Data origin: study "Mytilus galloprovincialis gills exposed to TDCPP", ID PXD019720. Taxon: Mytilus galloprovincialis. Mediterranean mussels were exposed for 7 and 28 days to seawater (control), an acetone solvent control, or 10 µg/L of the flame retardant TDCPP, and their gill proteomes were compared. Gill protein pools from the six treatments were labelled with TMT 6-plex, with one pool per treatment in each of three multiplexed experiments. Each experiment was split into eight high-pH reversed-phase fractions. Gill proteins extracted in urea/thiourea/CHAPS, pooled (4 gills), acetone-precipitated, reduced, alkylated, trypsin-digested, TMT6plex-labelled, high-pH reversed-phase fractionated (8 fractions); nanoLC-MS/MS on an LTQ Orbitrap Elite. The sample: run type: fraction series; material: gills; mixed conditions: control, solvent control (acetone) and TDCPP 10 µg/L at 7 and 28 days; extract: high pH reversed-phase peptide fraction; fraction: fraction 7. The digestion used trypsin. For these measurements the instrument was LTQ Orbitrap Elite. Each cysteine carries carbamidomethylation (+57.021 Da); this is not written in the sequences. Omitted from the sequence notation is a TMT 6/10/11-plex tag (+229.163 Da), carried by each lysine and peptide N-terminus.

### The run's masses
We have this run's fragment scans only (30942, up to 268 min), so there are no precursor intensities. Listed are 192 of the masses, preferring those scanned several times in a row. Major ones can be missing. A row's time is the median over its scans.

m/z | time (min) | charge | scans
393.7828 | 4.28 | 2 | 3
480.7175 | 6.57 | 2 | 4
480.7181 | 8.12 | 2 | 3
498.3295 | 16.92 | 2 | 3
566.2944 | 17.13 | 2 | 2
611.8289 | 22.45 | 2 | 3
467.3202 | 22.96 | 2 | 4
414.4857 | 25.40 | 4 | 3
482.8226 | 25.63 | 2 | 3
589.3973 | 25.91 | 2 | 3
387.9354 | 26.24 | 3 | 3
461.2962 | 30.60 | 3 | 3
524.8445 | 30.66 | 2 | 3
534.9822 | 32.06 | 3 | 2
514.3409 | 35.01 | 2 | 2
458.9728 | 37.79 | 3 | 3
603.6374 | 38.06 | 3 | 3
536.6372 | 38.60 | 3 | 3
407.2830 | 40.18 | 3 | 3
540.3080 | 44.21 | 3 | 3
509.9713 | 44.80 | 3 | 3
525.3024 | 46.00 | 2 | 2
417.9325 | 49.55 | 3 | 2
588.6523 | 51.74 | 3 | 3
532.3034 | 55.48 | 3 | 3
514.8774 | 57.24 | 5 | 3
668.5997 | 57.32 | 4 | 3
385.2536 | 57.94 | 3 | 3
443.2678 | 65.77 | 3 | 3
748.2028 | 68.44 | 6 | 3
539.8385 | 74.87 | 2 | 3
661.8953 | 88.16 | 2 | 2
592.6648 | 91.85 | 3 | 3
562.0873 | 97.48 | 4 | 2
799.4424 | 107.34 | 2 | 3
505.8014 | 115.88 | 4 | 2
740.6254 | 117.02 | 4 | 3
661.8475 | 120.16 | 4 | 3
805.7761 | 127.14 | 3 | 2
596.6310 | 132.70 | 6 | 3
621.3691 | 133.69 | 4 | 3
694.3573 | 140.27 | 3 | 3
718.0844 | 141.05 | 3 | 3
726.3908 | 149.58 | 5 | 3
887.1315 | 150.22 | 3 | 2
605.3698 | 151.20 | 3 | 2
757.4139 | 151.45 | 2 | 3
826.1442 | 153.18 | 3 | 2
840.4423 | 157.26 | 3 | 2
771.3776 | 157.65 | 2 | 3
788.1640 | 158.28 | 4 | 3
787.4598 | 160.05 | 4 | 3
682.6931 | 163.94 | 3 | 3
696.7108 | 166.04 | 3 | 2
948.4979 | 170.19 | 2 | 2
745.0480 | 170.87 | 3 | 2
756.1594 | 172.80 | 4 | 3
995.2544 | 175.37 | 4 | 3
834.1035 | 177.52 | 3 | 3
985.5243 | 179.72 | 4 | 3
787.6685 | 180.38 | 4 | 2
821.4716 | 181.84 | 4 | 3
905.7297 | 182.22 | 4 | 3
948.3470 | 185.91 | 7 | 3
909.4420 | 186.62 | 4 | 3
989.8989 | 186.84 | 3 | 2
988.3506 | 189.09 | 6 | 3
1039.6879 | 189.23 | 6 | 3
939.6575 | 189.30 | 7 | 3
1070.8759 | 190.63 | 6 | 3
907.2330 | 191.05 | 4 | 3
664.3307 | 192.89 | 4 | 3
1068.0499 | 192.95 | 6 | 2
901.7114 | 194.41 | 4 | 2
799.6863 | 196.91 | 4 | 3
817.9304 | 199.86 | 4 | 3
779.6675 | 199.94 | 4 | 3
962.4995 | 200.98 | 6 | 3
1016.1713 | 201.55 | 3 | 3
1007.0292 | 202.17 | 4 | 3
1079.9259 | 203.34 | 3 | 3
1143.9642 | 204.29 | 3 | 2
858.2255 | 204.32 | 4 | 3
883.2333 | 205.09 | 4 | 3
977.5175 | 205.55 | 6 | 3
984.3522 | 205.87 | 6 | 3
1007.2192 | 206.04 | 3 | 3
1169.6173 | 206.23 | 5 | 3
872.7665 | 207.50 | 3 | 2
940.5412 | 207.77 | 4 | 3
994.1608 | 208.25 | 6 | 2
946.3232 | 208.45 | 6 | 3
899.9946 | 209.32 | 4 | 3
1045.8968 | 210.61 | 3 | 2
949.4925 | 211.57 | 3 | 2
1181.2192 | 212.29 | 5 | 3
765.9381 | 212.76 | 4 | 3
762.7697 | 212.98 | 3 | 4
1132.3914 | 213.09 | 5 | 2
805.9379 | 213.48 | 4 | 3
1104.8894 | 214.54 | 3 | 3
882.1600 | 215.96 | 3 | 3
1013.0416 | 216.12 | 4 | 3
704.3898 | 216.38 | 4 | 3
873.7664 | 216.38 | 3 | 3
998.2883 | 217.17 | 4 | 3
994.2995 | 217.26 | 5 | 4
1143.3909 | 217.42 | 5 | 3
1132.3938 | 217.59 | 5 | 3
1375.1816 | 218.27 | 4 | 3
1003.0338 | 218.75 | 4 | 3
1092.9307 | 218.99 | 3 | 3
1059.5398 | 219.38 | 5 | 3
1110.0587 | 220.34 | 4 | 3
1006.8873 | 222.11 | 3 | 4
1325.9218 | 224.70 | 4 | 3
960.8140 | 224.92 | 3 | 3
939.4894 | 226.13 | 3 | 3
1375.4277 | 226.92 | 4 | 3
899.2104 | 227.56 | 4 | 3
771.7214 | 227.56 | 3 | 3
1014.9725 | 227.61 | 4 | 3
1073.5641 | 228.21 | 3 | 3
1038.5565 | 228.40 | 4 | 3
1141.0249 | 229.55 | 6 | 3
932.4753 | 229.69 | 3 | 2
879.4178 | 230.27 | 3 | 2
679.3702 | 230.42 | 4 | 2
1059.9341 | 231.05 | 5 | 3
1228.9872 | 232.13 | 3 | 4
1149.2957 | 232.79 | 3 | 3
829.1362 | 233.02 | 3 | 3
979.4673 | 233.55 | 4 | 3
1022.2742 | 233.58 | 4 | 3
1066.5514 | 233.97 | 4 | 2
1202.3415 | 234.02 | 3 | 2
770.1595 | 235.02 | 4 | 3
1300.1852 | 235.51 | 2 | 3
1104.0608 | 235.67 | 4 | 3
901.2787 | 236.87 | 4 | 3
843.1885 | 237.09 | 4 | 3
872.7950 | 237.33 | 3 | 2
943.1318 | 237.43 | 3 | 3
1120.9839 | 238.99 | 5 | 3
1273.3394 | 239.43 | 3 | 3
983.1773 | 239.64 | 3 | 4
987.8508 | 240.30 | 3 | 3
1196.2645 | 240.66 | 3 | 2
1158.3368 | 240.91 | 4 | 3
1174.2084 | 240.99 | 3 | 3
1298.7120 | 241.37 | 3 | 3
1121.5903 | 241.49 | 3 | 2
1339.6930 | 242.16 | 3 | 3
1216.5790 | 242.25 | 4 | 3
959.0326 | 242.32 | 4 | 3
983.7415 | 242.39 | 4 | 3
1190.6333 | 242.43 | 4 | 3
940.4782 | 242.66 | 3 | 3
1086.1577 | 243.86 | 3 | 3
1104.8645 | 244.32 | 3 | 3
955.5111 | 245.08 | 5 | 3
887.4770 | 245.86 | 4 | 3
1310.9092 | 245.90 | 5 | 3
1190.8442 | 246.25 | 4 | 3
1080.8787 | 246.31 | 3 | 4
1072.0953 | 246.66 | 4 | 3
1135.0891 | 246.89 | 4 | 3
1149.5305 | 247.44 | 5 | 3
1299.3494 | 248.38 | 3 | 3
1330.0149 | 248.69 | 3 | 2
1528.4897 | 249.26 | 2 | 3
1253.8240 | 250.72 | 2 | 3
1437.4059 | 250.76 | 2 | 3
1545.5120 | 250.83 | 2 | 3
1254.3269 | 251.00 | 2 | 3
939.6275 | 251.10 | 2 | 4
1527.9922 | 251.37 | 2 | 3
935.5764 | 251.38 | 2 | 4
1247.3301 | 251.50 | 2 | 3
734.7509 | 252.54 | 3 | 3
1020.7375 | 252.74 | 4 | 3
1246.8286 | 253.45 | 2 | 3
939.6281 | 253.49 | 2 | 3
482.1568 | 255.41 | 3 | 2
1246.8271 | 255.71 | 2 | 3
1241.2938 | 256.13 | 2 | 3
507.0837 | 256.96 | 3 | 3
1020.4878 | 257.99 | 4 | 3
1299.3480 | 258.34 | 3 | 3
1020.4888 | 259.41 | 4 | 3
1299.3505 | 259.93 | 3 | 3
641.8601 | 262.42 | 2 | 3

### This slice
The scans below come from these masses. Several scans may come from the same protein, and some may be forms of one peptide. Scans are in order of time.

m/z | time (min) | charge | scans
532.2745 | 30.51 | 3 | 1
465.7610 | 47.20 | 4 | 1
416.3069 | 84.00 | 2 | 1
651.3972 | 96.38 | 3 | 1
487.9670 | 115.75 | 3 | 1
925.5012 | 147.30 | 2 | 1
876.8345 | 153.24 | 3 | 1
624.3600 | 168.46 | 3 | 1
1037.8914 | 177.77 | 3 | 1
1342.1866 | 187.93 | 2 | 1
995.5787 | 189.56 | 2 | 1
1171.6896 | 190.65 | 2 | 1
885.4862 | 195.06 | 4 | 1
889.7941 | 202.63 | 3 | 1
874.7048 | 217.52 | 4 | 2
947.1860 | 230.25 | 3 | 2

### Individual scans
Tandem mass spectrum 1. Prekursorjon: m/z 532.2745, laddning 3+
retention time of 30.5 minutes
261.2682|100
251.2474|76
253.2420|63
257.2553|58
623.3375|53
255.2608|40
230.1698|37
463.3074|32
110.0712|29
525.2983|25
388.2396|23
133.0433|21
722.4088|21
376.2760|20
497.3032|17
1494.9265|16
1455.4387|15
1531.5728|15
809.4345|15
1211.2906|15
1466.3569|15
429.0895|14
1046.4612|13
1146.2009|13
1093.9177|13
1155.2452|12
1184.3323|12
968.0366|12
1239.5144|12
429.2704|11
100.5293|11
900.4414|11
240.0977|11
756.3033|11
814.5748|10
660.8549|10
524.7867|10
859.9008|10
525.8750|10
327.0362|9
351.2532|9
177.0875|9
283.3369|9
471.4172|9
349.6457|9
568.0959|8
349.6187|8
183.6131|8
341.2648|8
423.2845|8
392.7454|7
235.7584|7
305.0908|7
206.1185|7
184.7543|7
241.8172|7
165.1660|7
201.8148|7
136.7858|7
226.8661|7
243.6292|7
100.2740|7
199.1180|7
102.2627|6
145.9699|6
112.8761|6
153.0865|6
Peptide: GTHTCSVCSK
How sure: 99%
Alternatives: nothing close
Protein: TRASH domain-containing protein (MGAL_10B039553, A0A8B6G418)
Interpreted peaks: 623.3375 y3 | 230.1698 intact tag | 463.3074 y2 | 110.0712 immonium H | 525.2983 b3 | 388.2396 b2 | 133.0433 immonium C(cam) | 722.4088 y4 | 376.2760 y1 | 497.3032 a3 | 809.4345 y5

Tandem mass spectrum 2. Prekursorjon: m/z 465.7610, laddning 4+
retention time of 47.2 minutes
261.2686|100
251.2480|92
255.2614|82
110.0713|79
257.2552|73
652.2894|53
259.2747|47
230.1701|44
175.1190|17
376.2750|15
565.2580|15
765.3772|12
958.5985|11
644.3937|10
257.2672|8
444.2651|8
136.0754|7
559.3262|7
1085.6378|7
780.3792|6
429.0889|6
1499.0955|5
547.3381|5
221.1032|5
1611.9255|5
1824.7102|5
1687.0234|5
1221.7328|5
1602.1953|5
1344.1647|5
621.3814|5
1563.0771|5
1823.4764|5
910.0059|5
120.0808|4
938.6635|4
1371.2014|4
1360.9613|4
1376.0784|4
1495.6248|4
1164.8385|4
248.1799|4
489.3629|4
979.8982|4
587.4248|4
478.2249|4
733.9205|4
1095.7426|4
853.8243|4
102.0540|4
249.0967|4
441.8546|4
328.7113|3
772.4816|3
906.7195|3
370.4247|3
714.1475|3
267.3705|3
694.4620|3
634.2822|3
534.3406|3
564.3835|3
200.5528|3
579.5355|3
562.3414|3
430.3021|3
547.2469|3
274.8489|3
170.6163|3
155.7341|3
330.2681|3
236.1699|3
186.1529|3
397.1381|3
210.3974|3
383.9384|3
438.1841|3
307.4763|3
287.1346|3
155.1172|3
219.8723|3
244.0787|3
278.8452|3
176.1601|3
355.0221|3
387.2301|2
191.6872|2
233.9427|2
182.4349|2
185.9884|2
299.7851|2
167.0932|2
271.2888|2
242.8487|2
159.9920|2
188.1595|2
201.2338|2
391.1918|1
Peptide: KLEEHLSSSSER
How sure: 99%
Alternatives: nothing close
Protein: Nucleoprotein TPR (MGAL_10B042944, A0A8B6CXG1)
Interpreted peaks: 110.0713 immonium H | 652.2894 y6 | 230.1701 intact tag | 175.1190 y1 | 565.2580 y5 | 765.3772 y7 | 958.5985 b4 | 587.4248 b1 | 478.2249 y4 | 102.0540 immonium E | 634.2822 y6-H2O | 547.2469 y5-H2O | 287.1346 y2-NH3 | 391.1918 y3

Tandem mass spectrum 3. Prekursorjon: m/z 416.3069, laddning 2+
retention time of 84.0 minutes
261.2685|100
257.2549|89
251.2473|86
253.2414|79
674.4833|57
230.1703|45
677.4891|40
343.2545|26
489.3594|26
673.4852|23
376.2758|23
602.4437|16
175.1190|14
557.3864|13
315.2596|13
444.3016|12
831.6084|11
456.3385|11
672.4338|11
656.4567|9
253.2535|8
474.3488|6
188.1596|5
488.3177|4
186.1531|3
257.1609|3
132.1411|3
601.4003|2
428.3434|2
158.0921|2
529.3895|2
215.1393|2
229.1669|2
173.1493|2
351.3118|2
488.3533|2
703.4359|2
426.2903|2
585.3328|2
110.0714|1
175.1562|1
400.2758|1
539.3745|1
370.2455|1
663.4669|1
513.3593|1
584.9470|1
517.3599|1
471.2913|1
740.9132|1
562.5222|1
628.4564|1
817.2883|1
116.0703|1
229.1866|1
Peptide: no confident match

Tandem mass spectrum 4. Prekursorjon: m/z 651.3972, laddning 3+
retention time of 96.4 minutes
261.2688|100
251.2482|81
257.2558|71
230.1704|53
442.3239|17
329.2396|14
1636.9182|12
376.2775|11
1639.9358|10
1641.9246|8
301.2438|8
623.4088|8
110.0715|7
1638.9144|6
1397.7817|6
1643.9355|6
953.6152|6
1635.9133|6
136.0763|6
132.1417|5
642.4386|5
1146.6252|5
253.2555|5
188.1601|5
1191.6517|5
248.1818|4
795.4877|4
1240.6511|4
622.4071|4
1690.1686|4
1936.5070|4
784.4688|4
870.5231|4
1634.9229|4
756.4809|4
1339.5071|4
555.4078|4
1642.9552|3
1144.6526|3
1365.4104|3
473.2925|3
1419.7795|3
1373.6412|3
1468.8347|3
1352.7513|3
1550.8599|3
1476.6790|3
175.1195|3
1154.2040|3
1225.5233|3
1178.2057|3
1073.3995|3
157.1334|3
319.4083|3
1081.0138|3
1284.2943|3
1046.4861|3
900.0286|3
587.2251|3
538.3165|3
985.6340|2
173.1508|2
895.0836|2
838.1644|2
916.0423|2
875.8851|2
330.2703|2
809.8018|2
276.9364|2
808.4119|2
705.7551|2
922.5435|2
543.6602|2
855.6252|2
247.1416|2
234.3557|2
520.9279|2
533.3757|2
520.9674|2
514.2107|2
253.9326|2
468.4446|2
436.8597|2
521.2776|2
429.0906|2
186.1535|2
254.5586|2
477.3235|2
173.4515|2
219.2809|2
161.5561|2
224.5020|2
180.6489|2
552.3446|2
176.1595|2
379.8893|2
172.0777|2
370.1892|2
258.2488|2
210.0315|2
Peptide: VLLSNNEGYKK
How sure: 90%
Alternatives: nothing close
Protein: Nucleoprotein TPR (MGAL_10B042944, A0A8B6CXG1)
Interpreted peaks: 230.1704 intact tag | 442.3239 b2 | 329.2396 b1 | 376.2775 y1 | 301.2438 a1 | 1397.7817 y8 | 953.6152 y4 | 136.0763 immonium Y | 642.4386 b4 | 870.5231 b6 | 756.4809 b5 | 555.4078 b3

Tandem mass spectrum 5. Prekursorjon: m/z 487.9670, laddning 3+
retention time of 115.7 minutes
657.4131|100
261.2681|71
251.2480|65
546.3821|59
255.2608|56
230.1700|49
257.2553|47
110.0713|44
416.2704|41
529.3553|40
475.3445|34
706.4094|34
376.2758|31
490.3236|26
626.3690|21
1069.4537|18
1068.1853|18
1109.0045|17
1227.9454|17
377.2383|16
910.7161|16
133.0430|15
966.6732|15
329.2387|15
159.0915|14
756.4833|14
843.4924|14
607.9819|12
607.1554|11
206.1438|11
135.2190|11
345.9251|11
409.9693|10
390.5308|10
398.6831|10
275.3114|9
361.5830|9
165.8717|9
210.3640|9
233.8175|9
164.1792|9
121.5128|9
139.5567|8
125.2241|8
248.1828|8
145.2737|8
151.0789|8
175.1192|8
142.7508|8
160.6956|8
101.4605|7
Peptide: VSLQVCAVK
How sure: 99%
Alternatives: nothing close
Protein: Chaperonin GroEL (MGAL_10B065034, A0A8B6GSX9)
Interpreted peaks: 657.4131 b4 | 546.3821 y3 | 230.1700 intact tag | 416.2704 b2 | 529.3553 b3 | 475.3445 y2 | 706.4094 y4 | 376.2758 y1 | 133.0430 immonium C(cam) | 329.2387 b1 | 756.4833 b5

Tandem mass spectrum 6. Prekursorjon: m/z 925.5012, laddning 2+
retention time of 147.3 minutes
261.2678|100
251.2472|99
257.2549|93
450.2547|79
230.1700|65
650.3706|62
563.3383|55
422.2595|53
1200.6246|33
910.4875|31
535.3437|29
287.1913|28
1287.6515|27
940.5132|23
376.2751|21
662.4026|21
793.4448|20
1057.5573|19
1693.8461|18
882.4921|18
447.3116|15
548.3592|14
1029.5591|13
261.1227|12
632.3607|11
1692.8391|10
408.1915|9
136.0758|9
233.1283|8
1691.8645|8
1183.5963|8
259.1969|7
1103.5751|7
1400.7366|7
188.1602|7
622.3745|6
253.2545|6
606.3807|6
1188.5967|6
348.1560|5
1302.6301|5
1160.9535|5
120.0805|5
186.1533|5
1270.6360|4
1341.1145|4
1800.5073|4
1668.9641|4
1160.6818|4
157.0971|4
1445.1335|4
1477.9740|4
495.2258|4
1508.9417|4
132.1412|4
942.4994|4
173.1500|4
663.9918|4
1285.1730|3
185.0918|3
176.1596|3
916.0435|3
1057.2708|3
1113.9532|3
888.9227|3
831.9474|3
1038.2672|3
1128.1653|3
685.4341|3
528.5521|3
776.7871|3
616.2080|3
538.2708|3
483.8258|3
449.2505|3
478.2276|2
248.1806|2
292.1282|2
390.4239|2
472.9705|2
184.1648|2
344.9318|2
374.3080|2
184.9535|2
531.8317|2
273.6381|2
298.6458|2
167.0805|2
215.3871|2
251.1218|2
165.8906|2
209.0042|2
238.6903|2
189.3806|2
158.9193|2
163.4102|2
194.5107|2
Peptide: GYISPYFMNTAK
How sure: 99%
Alternatives: nothing close
Protein: Chaperonin GroEL (MGAL_10B065034, A0A8B6GSX9)
Interpreted peaks: 450.2547 b2 | 230.1700 intact tag | 650.3706 b4 | 563.3383 b3 | 422.2595 a2 | 1200.6246 y8 | 910.4875 b6 | 535.3437 a3 | 287.1913 b1 | 1287.6515 y9 | 940.5132 y6 | 376.2751 y1 | 662.4026 y4 | 793.4448 y5 | 1057.5573 b7 | 882.4921 a6 | 447.3116 y2 | 548.3592 y3 | 1029.5591 a7 | 261.1227 int(PY) | 632.3607 b4-H2O | 408.1915 int(PYF) | 136.0758 immonium Y | 233.1283 int(PY-CO) | 1183.5963 y8-NH3 | 259.1969 a1 | 1103.5751 y7 | 1400.7366 y10 | 622.3745 a4 | 1188.5967 b8 | 348.1560 int(SPY) | 1302.6301 b9 | 120.0805 immonium F | 1270.6360 y9-NH3 | 157.0971 int(SP-CO) | 495.2258 int(SPYF) | 185.0918 int(SP) | 167.0805 int(SP-H2O)

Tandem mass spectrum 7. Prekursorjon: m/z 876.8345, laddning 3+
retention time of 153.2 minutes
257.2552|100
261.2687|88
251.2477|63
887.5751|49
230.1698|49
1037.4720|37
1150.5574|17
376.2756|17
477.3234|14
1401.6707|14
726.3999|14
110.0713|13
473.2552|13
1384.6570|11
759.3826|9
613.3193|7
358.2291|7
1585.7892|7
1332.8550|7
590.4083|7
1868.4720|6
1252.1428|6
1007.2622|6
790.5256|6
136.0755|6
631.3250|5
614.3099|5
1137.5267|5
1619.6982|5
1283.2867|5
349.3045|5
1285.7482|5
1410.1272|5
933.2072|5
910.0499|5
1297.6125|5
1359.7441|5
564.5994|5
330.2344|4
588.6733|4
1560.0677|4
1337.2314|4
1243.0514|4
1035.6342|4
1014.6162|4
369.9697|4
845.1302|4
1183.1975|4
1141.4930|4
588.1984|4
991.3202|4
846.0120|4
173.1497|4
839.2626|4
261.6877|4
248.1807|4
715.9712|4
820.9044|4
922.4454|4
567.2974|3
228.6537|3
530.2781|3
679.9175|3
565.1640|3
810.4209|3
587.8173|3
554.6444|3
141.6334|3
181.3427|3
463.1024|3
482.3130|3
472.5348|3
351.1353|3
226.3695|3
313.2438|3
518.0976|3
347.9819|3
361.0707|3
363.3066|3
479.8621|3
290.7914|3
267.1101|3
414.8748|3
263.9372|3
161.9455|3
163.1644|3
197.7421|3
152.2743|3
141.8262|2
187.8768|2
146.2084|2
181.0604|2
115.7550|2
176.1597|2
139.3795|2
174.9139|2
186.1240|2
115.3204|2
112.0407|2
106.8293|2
Peptide: QDGTQYDIFSKPSLITK
How sure: 99%
Alternatives: nothing close
Protein: Opine dehydrogenase domain-containing protein (MGAL_10B052684, A0A8B6EDE5)
Interpreted peaks: 887.5751 y6 | 230.1698 intact tag | 1037.4720 b7 | 1150.5574 b8 | 376.2756 y1 | 477.3234 y2 | 473.2552 b2 | 1384.6570 b10 | 759.3826 b5 | 613.3193 b4-H2O | 358.2291 b1 | 590.4083 y3 | 790.5256 y5 | 136.0755 immonium Y | 631.3250 b4 | 330.2344 a1 | 922.4454 b6 | 530.2781 b3

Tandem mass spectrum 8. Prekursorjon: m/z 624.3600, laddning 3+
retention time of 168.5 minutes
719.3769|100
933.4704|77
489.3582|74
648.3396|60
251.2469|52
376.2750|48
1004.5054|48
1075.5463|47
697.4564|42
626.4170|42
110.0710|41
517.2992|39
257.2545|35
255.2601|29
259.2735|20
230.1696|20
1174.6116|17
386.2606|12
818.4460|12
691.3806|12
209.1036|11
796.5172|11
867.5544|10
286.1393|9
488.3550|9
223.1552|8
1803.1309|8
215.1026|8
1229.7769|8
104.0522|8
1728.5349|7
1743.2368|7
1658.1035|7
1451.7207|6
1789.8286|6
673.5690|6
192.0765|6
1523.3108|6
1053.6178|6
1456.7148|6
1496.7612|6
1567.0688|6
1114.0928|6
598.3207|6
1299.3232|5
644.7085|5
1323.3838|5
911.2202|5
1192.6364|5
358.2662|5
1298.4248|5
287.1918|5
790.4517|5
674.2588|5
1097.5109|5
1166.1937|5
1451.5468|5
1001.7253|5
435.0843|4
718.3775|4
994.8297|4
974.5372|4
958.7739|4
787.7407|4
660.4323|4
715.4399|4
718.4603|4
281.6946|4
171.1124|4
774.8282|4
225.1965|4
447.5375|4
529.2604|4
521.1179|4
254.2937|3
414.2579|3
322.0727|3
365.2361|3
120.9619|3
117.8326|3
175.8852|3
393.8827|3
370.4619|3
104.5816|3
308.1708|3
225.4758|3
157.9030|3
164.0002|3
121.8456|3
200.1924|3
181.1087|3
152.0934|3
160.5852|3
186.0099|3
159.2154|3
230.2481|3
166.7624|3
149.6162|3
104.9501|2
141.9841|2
Peptide: GVMMAVDAAVAHLK
How sure: 99%
Alternatives: nothing close
Protein: Chaperonin GroEL (MGAL_10B065034, A0A8B6GSX9)
Interpreted peaks: 719.3769 b5 | 933.4704 b7 | 489.3582 y2 | 648.3396 b4 | 376.2750 y1 | 1004.5054 b8 | 1075.5463 b9 | 697.4564 y4 | 626.4170 y3 | 110.0710 immonium H | 517.2992 b3 | 230.1696 intact tag | 1174.6116 b10 | 386.2606 b2 | 818.4460 b6 | 691.3806 a5 | 209.1036 int(AH) | 796.5172 y5 | 867.5544 y6 | 286.1393 int(AVD) | 215.1026 int(VD) | 104.0522 immonium M | 1053.6178 y8 | 358.2662 a2 | 287.1918 b1 | 790.4517 a6 | 171.1124 int(AV) | 308.1708 int(VAH) | 181.1087 int(AH-CO)

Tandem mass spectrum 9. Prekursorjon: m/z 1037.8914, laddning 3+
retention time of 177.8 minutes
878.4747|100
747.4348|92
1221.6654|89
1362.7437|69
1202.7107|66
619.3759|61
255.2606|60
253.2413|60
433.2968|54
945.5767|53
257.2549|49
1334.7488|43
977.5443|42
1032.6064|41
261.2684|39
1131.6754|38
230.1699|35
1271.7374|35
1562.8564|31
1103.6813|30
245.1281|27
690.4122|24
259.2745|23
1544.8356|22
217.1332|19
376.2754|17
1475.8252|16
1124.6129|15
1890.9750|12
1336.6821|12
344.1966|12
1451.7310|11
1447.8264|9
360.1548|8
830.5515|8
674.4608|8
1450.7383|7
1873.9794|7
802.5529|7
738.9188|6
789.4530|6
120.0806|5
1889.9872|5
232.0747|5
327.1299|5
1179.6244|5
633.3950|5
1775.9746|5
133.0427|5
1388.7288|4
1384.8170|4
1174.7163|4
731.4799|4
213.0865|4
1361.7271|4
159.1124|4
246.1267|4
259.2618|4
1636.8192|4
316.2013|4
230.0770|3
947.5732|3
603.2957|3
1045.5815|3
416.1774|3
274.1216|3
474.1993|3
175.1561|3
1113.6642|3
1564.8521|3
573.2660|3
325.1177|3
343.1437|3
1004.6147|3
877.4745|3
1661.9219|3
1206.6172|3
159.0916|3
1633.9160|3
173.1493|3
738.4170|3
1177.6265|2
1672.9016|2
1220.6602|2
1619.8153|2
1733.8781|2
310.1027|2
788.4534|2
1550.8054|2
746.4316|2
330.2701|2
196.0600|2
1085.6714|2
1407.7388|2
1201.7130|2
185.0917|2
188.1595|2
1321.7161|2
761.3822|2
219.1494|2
Peptide: SKGVDSVACISVNDPFVMGAWGK
How sure: 99%
Alternatives: nothing close
Protein: Peroxiredoxin-5 (MGAL_10B088510, A0A8B6GKK6)
Interpreted peaks: 878.4747 y6 | 747.4348 y5 | 1221.6654 y9 | 1362.7437 b9 | 1202.7107 b8 | 619.3759 y3 | 433.2968 y2 | 945.5767 b5 | 1334.7488 a9 | 977.5443 y7 | 1032.6064 b6 | 1131.6754 b7 | 230.1699 intact tag | 1562.8564 b11 | 1103.6813 a7 | 245.1281 int(PF) | 690.4122 y4 | 1544.8356 b11-H2O | 217.1332 int(PF-CO) | 376.2754 y1 | 1475.8252 b10 | 1124.6129 y8 | 1336.6821 y10 | 344.1966 int(PFV) | 1451.7310 y11 isotope | 1447.8264 a10 | 360.1548 int(DPF) | 830.5515 b4 | 674.4608 b2 | 1450.7383 y11 | 1873.9794 b14-NH3 | 802.5529 a4 | 120.0806 immonium F | 232.0747 int(AC) | 327.1299 int(NDP) | 1775.9746 b13 | 133.0427 immonium C(cam) | 1174.7163 a8 | 731.4799 b3 | 213.0865 int(DP) | 246.1267 int(CI-CO) | 1636.8192 y13 | 230.0770 int(ND) | 603.2957 int(PFVMGA) | 416.1774 int(SVND) | 274.1216 int(CI) | 474.1993 int(NDPF) | 1113.6642 b7-H2O | 1004.6147 a6 | 1661.9219 b12 | 159.0916 immonium W | 738.4170 b10^2 | 1619.8153 y13-NH3 | 185.0917 int(DP-CO)

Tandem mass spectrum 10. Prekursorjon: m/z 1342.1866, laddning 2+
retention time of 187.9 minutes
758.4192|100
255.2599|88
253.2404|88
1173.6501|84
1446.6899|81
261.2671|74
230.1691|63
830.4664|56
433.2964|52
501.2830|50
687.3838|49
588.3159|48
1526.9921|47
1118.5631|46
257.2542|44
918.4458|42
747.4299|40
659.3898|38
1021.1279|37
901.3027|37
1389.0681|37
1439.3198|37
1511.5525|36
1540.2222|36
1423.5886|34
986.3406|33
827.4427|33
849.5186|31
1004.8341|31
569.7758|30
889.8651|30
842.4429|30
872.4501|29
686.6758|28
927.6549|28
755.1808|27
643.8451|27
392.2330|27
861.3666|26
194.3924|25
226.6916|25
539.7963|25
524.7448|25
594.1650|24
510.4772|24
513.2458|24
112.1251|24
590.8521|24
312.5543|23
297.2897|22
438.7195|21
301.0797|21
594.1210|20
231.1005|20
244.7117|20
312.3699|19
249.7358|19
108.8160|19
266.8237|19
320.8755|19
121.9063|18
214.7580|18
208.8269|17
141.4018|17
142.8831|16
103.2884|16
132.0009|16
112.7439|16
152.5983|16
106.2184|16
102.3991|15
Peptide: GVDSVACISVNDPFVM(+15.99)GAWGK
How sure: 90%
Alternatives: nothing close
Protein: Peroxiredoxin-5 (MGAL_10B088510, A0A8B6GKK6)
Interpreted peaks: 758.4192 b6 | 1173.6501 y9-CH4SO | 1446.6899 b12 | 230.1691 intact tag | 830.4664 y6-CH4SO | 433.2964 y2 | 501.2830 b3 | 687.3838 b5 | 588.3159 b4 | 1118.5631 b9 | 918.4458 b7 | 747.4299 y5 | 659.3898 a5

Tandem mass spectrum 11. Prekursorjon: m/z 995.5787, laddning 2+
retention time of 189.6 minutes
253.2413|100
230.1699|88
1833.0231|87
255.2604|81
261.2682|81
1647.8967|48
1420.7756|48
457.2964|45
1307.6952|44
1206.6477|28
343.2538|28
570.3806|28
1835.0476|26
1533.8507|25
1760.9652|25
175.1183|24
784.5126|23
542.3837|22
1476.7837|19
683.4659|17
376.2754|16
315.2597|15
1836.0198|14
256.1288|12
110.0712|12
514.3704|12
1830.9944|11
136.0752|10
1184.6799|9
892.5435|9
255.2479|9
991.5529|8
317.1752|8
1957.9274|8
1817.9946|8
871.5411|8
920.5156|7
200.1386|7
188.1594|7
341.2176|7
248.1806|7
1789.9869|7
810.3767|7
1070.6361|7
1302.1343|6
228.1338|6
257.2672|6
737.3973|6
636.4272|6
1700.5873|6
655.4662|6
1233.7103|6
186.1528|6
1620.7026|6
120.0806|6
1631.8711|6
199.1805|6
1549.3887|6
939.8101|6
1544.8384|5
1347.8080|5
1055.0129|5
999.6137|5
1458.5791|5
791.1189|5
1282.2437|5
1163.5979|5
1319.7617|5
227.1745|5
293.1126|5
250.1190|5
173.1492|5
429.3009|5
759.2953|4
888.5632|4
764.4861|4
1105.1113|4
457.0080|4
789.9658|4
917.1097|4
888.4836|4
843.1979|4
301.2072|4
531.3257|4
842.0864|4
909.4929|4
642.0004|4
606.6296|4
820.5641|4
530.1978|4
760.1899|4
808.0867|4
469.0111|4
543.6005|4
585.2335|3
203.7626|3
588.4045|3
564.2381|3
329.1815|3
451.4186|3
Peptide: LNILTSQANYELLIR
How sure: 99%
Alternatives: nothing close
Protein: Fibrinogen-related protein 2 (FREP2, E6ZCD4)
Interpreted peaks: 230.1699 intact tag | 1647.8967 y14 | 1420.7756 y12 | 457.2964 b2 | 1307.6952 y11 | 1206.6477 y10 | 343.2538 b1 | 570.3806 b3 | 1533.8507 y13 | 175.1183 y1 | 784.5126 b5 | 542.3837 a3 | 1476.7837 b11 | 683.4659 b4 | 315.2597 a1 | 514.3704 y4 | 136.0752 immonium Y | 1184.6799 b9 | 991.5529 y8 | 871.5411 b6 | 920.5156 y7 | 341.2176 int(NIL) | 1070.6361 b8 | 655.4662 a4 | 429.3009 a2

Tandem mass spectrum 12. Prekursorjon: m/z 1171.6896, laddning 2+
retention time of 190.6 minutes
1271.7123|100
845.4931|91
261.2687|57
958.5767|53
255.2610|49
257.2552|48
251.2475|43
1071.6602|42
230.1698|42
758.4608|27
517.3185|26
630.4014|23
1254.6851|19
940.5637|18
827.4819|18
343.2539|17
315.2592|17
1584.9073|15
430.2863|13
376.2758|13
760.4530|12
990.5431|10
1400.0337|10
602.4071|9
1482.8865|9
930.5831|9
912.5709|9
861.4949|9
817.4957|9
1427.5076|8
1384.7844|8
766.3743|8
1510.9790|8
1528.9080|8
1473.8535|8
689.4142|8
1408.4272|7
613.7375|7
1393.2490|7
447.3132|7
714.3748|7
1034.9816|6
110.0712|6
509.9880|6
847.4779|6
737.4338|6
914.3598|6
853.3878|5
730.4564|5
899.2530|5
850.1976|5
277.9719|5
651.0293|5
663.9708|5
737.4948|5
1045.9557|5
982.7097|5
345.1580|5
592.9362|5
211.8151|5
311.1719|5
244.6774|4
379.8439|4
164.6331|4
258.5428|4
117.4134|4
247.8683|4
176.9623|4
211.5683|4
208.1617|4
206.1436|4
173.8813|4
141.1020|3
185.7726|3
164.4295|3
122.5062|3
Peptide: ISSIQSIIPALETANQAK
How sure: 99%
Alternatives: nothing close
Protein: Chaperonin GroEL (MGAL_10B065034, A0A8B6GSX9)
Interpreted peaks: 1271.7123 y10 | 845.4931 b6 | 958.5767 b7 | 1071.6602 b8 | 230.1698 intact tag | 758.4608 b5 | 517.3185 b3 | 630.4014 b4 | 1254.6851 y10-NH3 | 940.5637 b7-H2O | 827.4819 b6-H2O | 343.2539 b1 | 315.2592 a1 | 1584.9073 y13 | 430.2863 b2 | 376.2758 y1 | 760.4530 y5 | 990.5431 y7 | 602.4071 a4 | 930.5831 a7 | 861.4949 y6 | 817.4957 a6 | 689.4142 y4 | 447.3132 y2

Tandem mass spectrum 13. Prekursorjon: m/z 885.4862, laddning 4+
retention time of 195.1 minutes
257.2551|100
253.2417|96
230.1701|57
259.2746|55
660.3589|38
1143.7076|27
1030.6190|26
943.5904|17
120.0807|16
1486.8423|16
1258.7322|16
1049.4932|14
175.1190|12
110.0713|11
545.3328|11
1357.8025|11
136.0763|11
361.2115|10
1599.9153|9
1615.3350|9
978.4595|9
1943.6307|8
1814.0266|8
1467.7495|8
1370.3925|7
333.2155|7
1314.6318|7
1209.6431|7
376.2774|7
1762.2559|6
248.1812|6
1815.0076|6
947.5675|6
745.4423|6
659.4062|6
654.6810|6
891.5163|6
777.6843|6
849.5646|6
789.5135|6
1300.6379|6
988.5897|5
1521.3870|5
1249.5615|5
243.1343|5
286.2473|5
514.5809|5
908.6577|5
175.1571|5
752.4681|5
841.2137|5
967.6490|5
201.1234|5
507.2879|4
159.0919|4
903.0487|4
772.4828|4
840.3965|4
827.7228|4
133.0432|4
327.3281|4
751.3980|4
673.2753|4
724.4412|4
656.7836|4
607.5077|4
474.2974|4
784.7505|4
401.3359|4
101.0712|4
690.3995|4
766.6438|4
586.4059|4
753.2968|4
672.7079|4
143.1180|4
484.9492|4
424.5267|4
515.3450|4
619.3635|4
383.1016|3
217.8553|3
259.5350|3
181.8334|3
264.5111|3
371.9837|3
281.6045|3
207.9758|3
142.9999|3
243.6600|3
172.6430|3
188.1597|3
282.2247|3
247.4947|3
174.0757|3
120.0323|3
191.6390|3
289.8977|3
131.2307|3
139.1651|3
Peptide: MLADTCGAFTKAVDLEVDLSGPLGSKR
How sure: 99%
Alternatives: nothing close
Protein: Peroxiredoxin-5 (MGAL_10B088510, A0A8B6GKK6)
Interpreted peaks: 230.1701 intact tag | 660.3589 b4 | 1143.7076 y9 | 1030.6190 y8 | 943.5904 y7 | 120.0807 immonium F | 1486.8423 y12 | 1258.7322 y10 | 1049.4932 b8 | 175.1190 y1 | 545.3328 b3 | 1357.8025 y11 | 361.2115 b1 | 1599.9153 y13 | 978.4595 b7 | 1814.0266 y15 | 333.2155 a1 | 659.4062 y4-NH3 | 789.5135 y5 | 772.4828 y5-NH3 | 133.0432 immonium C(cam) | 474.2974 b2 | 515.3450 y2-NH3

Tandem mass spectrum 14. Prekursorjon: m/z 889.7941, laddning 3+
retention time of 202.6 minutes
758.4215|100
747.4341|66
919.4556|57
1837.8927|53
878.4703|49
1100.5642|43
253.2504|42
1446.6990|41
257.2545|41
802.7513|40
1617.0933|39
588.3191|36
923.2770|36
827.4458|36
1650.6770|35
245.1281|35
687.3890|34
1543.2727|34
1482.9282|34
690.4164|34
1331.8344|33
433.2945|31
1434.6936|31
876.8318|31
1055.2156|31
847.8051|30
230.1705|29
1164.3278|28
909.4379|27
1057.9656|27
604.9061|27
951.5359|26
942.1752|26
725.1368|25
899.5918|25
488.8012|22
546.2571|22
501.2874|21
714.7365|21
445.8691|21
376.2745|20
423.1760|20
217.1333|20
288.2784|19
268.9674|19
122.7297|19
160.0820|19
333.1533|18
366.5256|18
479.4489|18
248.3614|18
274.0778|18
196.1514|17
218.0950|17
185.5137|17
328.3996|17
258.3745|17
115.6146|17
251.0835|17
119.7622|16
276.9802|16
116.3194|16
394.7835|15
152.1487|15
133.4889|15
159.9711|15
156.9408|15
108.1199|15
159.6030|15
Against scan 10, this peptide measures about 16.00 Da lighter. Recurring here: scan 10's b3, b4, b5, b6, b12, y2 and y5.
Peptide: GVDSVACISVNDPFVMGAWGK
How sure: 99%
Alternatives: nothing close
Protein: Peroxiredoxin-5 (MGAL_10B088510, A0A8B6GKK6)
Interpreted peaks: 758.4215 b6 | 747.4341 y5 | 878.4703 y6 | 1100.5642 b9-H2O | 1446.6990 b12 | 588.3191 b4 | 687.3890 b5 | 690.4164 y4 | 433.2945 y2 | 230.1705 intact tag | 501.2874 b3 | 376.2745 y1

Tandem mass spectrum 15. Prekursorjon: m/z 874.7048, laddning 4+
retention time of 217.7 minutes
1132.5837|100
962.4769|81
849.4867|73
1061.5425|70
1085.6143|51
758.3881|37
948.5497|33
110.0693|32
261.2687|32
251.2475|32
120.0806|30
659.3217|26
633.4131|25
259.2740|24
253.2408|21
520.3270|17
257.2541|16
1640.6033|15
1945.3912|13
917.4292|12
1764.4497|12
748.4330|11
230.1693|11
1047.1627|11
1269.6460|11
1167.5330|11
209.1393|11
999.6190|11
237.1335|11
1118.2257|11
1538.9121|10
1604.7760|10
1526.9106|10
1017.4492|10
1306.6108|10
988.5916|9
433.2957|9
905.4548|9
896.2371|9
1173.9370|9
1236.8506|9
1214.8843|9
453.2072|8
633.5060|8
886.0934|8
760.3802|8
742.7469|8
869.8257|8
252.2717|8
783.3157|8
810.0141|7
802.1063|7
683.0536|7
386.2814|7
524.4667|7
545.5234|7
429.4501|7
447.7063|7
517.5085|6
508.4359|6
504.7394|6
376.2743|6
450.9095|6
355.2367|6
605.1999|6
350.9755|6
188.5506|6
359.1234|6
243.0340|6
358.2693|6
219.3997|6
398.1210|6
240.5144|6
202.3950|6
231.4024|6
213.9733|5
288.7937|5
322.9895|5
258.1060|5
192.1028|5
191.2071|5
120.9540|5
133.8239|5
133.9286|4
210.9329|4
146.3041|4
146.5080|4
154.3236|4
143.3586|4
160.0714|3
Peptide: EGENVFGVAHIFASFNDTFVHVTDLSGK
How sure: 99%
Alternatives: nothing close
Protein: Small subunit ribosomal protein S14e (MGAL_10B035440, A0A8B6EGQ2)
Interpreted peaks: 1132.5837 b9 | 962.4769 b7 | 849.4867 y6 | 1061.5425 b8 | 1085.6143 y8 | 758.3881 b5 | 948.5497 y7 | 110.0693 immonium H | 120.0806 immonium F | 659.3217 b4 | 633.4131 y4 | 520.3270 y3 | 748.4330 y5 | 230.1693 intact tag | 1269.6460 b10 | 209.1393 int(VH-CO) | 237.1335 int(VH) | 433.2957 y2 | 905.4548 b6 | 453.2072 int(HVTD) | 376.2743 y1

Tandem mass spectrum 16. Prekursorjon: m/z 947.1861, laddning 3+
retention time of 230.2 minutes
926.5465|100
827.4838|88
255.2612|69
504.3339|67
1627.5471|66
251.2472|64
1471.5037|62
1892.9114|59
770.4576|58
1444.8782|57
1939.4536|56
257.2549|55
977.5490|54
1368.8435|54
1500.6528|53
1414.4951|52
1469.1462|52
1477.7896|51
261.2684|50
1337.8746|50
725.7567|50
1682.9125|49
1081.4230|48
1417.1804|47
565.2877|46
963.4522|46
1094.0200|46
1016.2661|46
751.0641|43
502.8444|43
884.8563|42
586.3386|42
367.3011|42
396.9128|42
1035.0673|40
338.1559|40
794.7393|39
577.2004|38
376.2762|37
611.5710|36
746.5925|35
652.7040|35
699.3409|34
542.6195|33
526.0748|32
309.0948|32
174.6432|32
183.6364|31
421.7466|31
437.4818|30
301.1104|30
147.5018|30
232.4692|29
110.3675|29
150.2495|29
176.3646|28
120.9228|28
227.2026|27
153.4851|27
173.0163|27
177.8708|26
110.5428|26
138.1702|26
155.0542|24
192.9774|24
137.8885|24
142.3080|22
Peptide: GIADLAGVPTPAMDEILAWGQQK
How sure: 90%
Alternatives: nothing close
Protein: Opine dehydrogenase domain-containing protein (MGAL_10B052684, A0A8B6EDE5)
Interpreted peaks: 926.5465 b8 | 827.4838 b7 | 504.3339 y2 | 770.4576 b6 | 586.3386 b4 | 376.2762 y1

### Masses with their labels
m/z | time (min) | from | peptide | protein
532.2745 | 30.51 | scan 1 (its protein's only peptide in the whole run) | GTHTCSVCSK | TRASH domain-containing protein (A0A8B6G418) (rests on one peptide)
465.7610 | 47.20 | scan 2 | KLEEHLSSSSER | Nucleoprotein TPR (A0A8B6CXG1)
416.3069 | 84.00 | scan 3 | unknown | -
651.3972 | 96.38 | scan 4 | VLLSNNEGYKK | Nucleoprotein TPR (A0A8B6CXG1)
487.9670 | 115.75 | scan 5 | VSLQVCAVK | Chaperonin GroEL (A0A8B6GSX9)
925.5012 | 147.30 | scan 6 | GYISPYFMNTAK | Chaperonin GroEL (A0A8B6GSX9)
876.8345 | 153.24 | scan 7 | QDGTQYDIFSKPSLITK | Opine dehydrogenase domain-containing protein (A0A8B6EDE5)
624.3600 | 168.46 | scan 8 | GVMMAVDAAVAHLK | Chaperonin GroEL (A0A8B6GSX9)
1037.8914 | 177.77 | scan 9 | SKGVDSVACISVNDPFVMGAWGK | Peroxiredoxin-5 (A0A8B6GKK6)
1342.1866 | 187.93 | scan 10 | GVDSVACISVNDPFVM(+15.99)GAWGK | Peroxiredoxin-5 (A0A8B6GKK6)
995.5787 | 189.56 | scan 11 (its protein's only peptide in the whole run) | LNILTSQANYELLIR | FREP2 (rests on one peptide)
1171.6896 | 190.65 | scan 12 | ISSIQSIIPALETANQAK | Chaperonin GroEL (A0A8B6GSX9)
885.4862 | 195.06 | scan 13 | MLADTCGAFTKAVDLEVDLSGPLGSKR | Peroxiredoxin-5 (A0A8B6GKK6)
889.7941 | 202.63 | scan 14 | GVDSVACISVNDPFVMGAWGK | Peroxiredoxin-5 (A0A8B6GKK6)
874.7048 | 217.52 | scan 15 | EGENVFGVAHIFASFNDTFVHVTDLSGK | Small subunit ribosomal protein S14e (A0A8B6EGQ2)
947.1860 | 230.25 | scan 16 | GIADLAGVPTPAMDEILAWGQQK | Opine dehydrogenase domain-containing protein (A0A8B6EDE5)

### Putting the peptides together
- Scans 2 and 4: 2 peptides of Nucleoprotein TPR (MGAL_10B042944, A0A8B6CXG1). These scans cover residues 723-733 and 1128-1139 of its 1517 residues.
- Scans 5, 6, 8 and 12: 4 peptides of Chaperonin GroEL (MGAL_10B065034, A0A8B6GSX9). These scans cover residues 141-154, 220-231, 249-266 and 291-299 of its 541 residues.
- Scans 7 and 16: 2 peptides of Opine dehydrogenase domain-containing protein (MGAL_10B052684, A0A8B6EDE5). These scans cover residues 60-76 and 343-365 of its 401 residues.
- Scans 9, 10, 13 and 14: 3 peptides of Peroxiredoxin-5 (MGAL_10B088510, A0A8B6GKK6). These scans cover residues 95-117 and 127-153 of its 190 residues.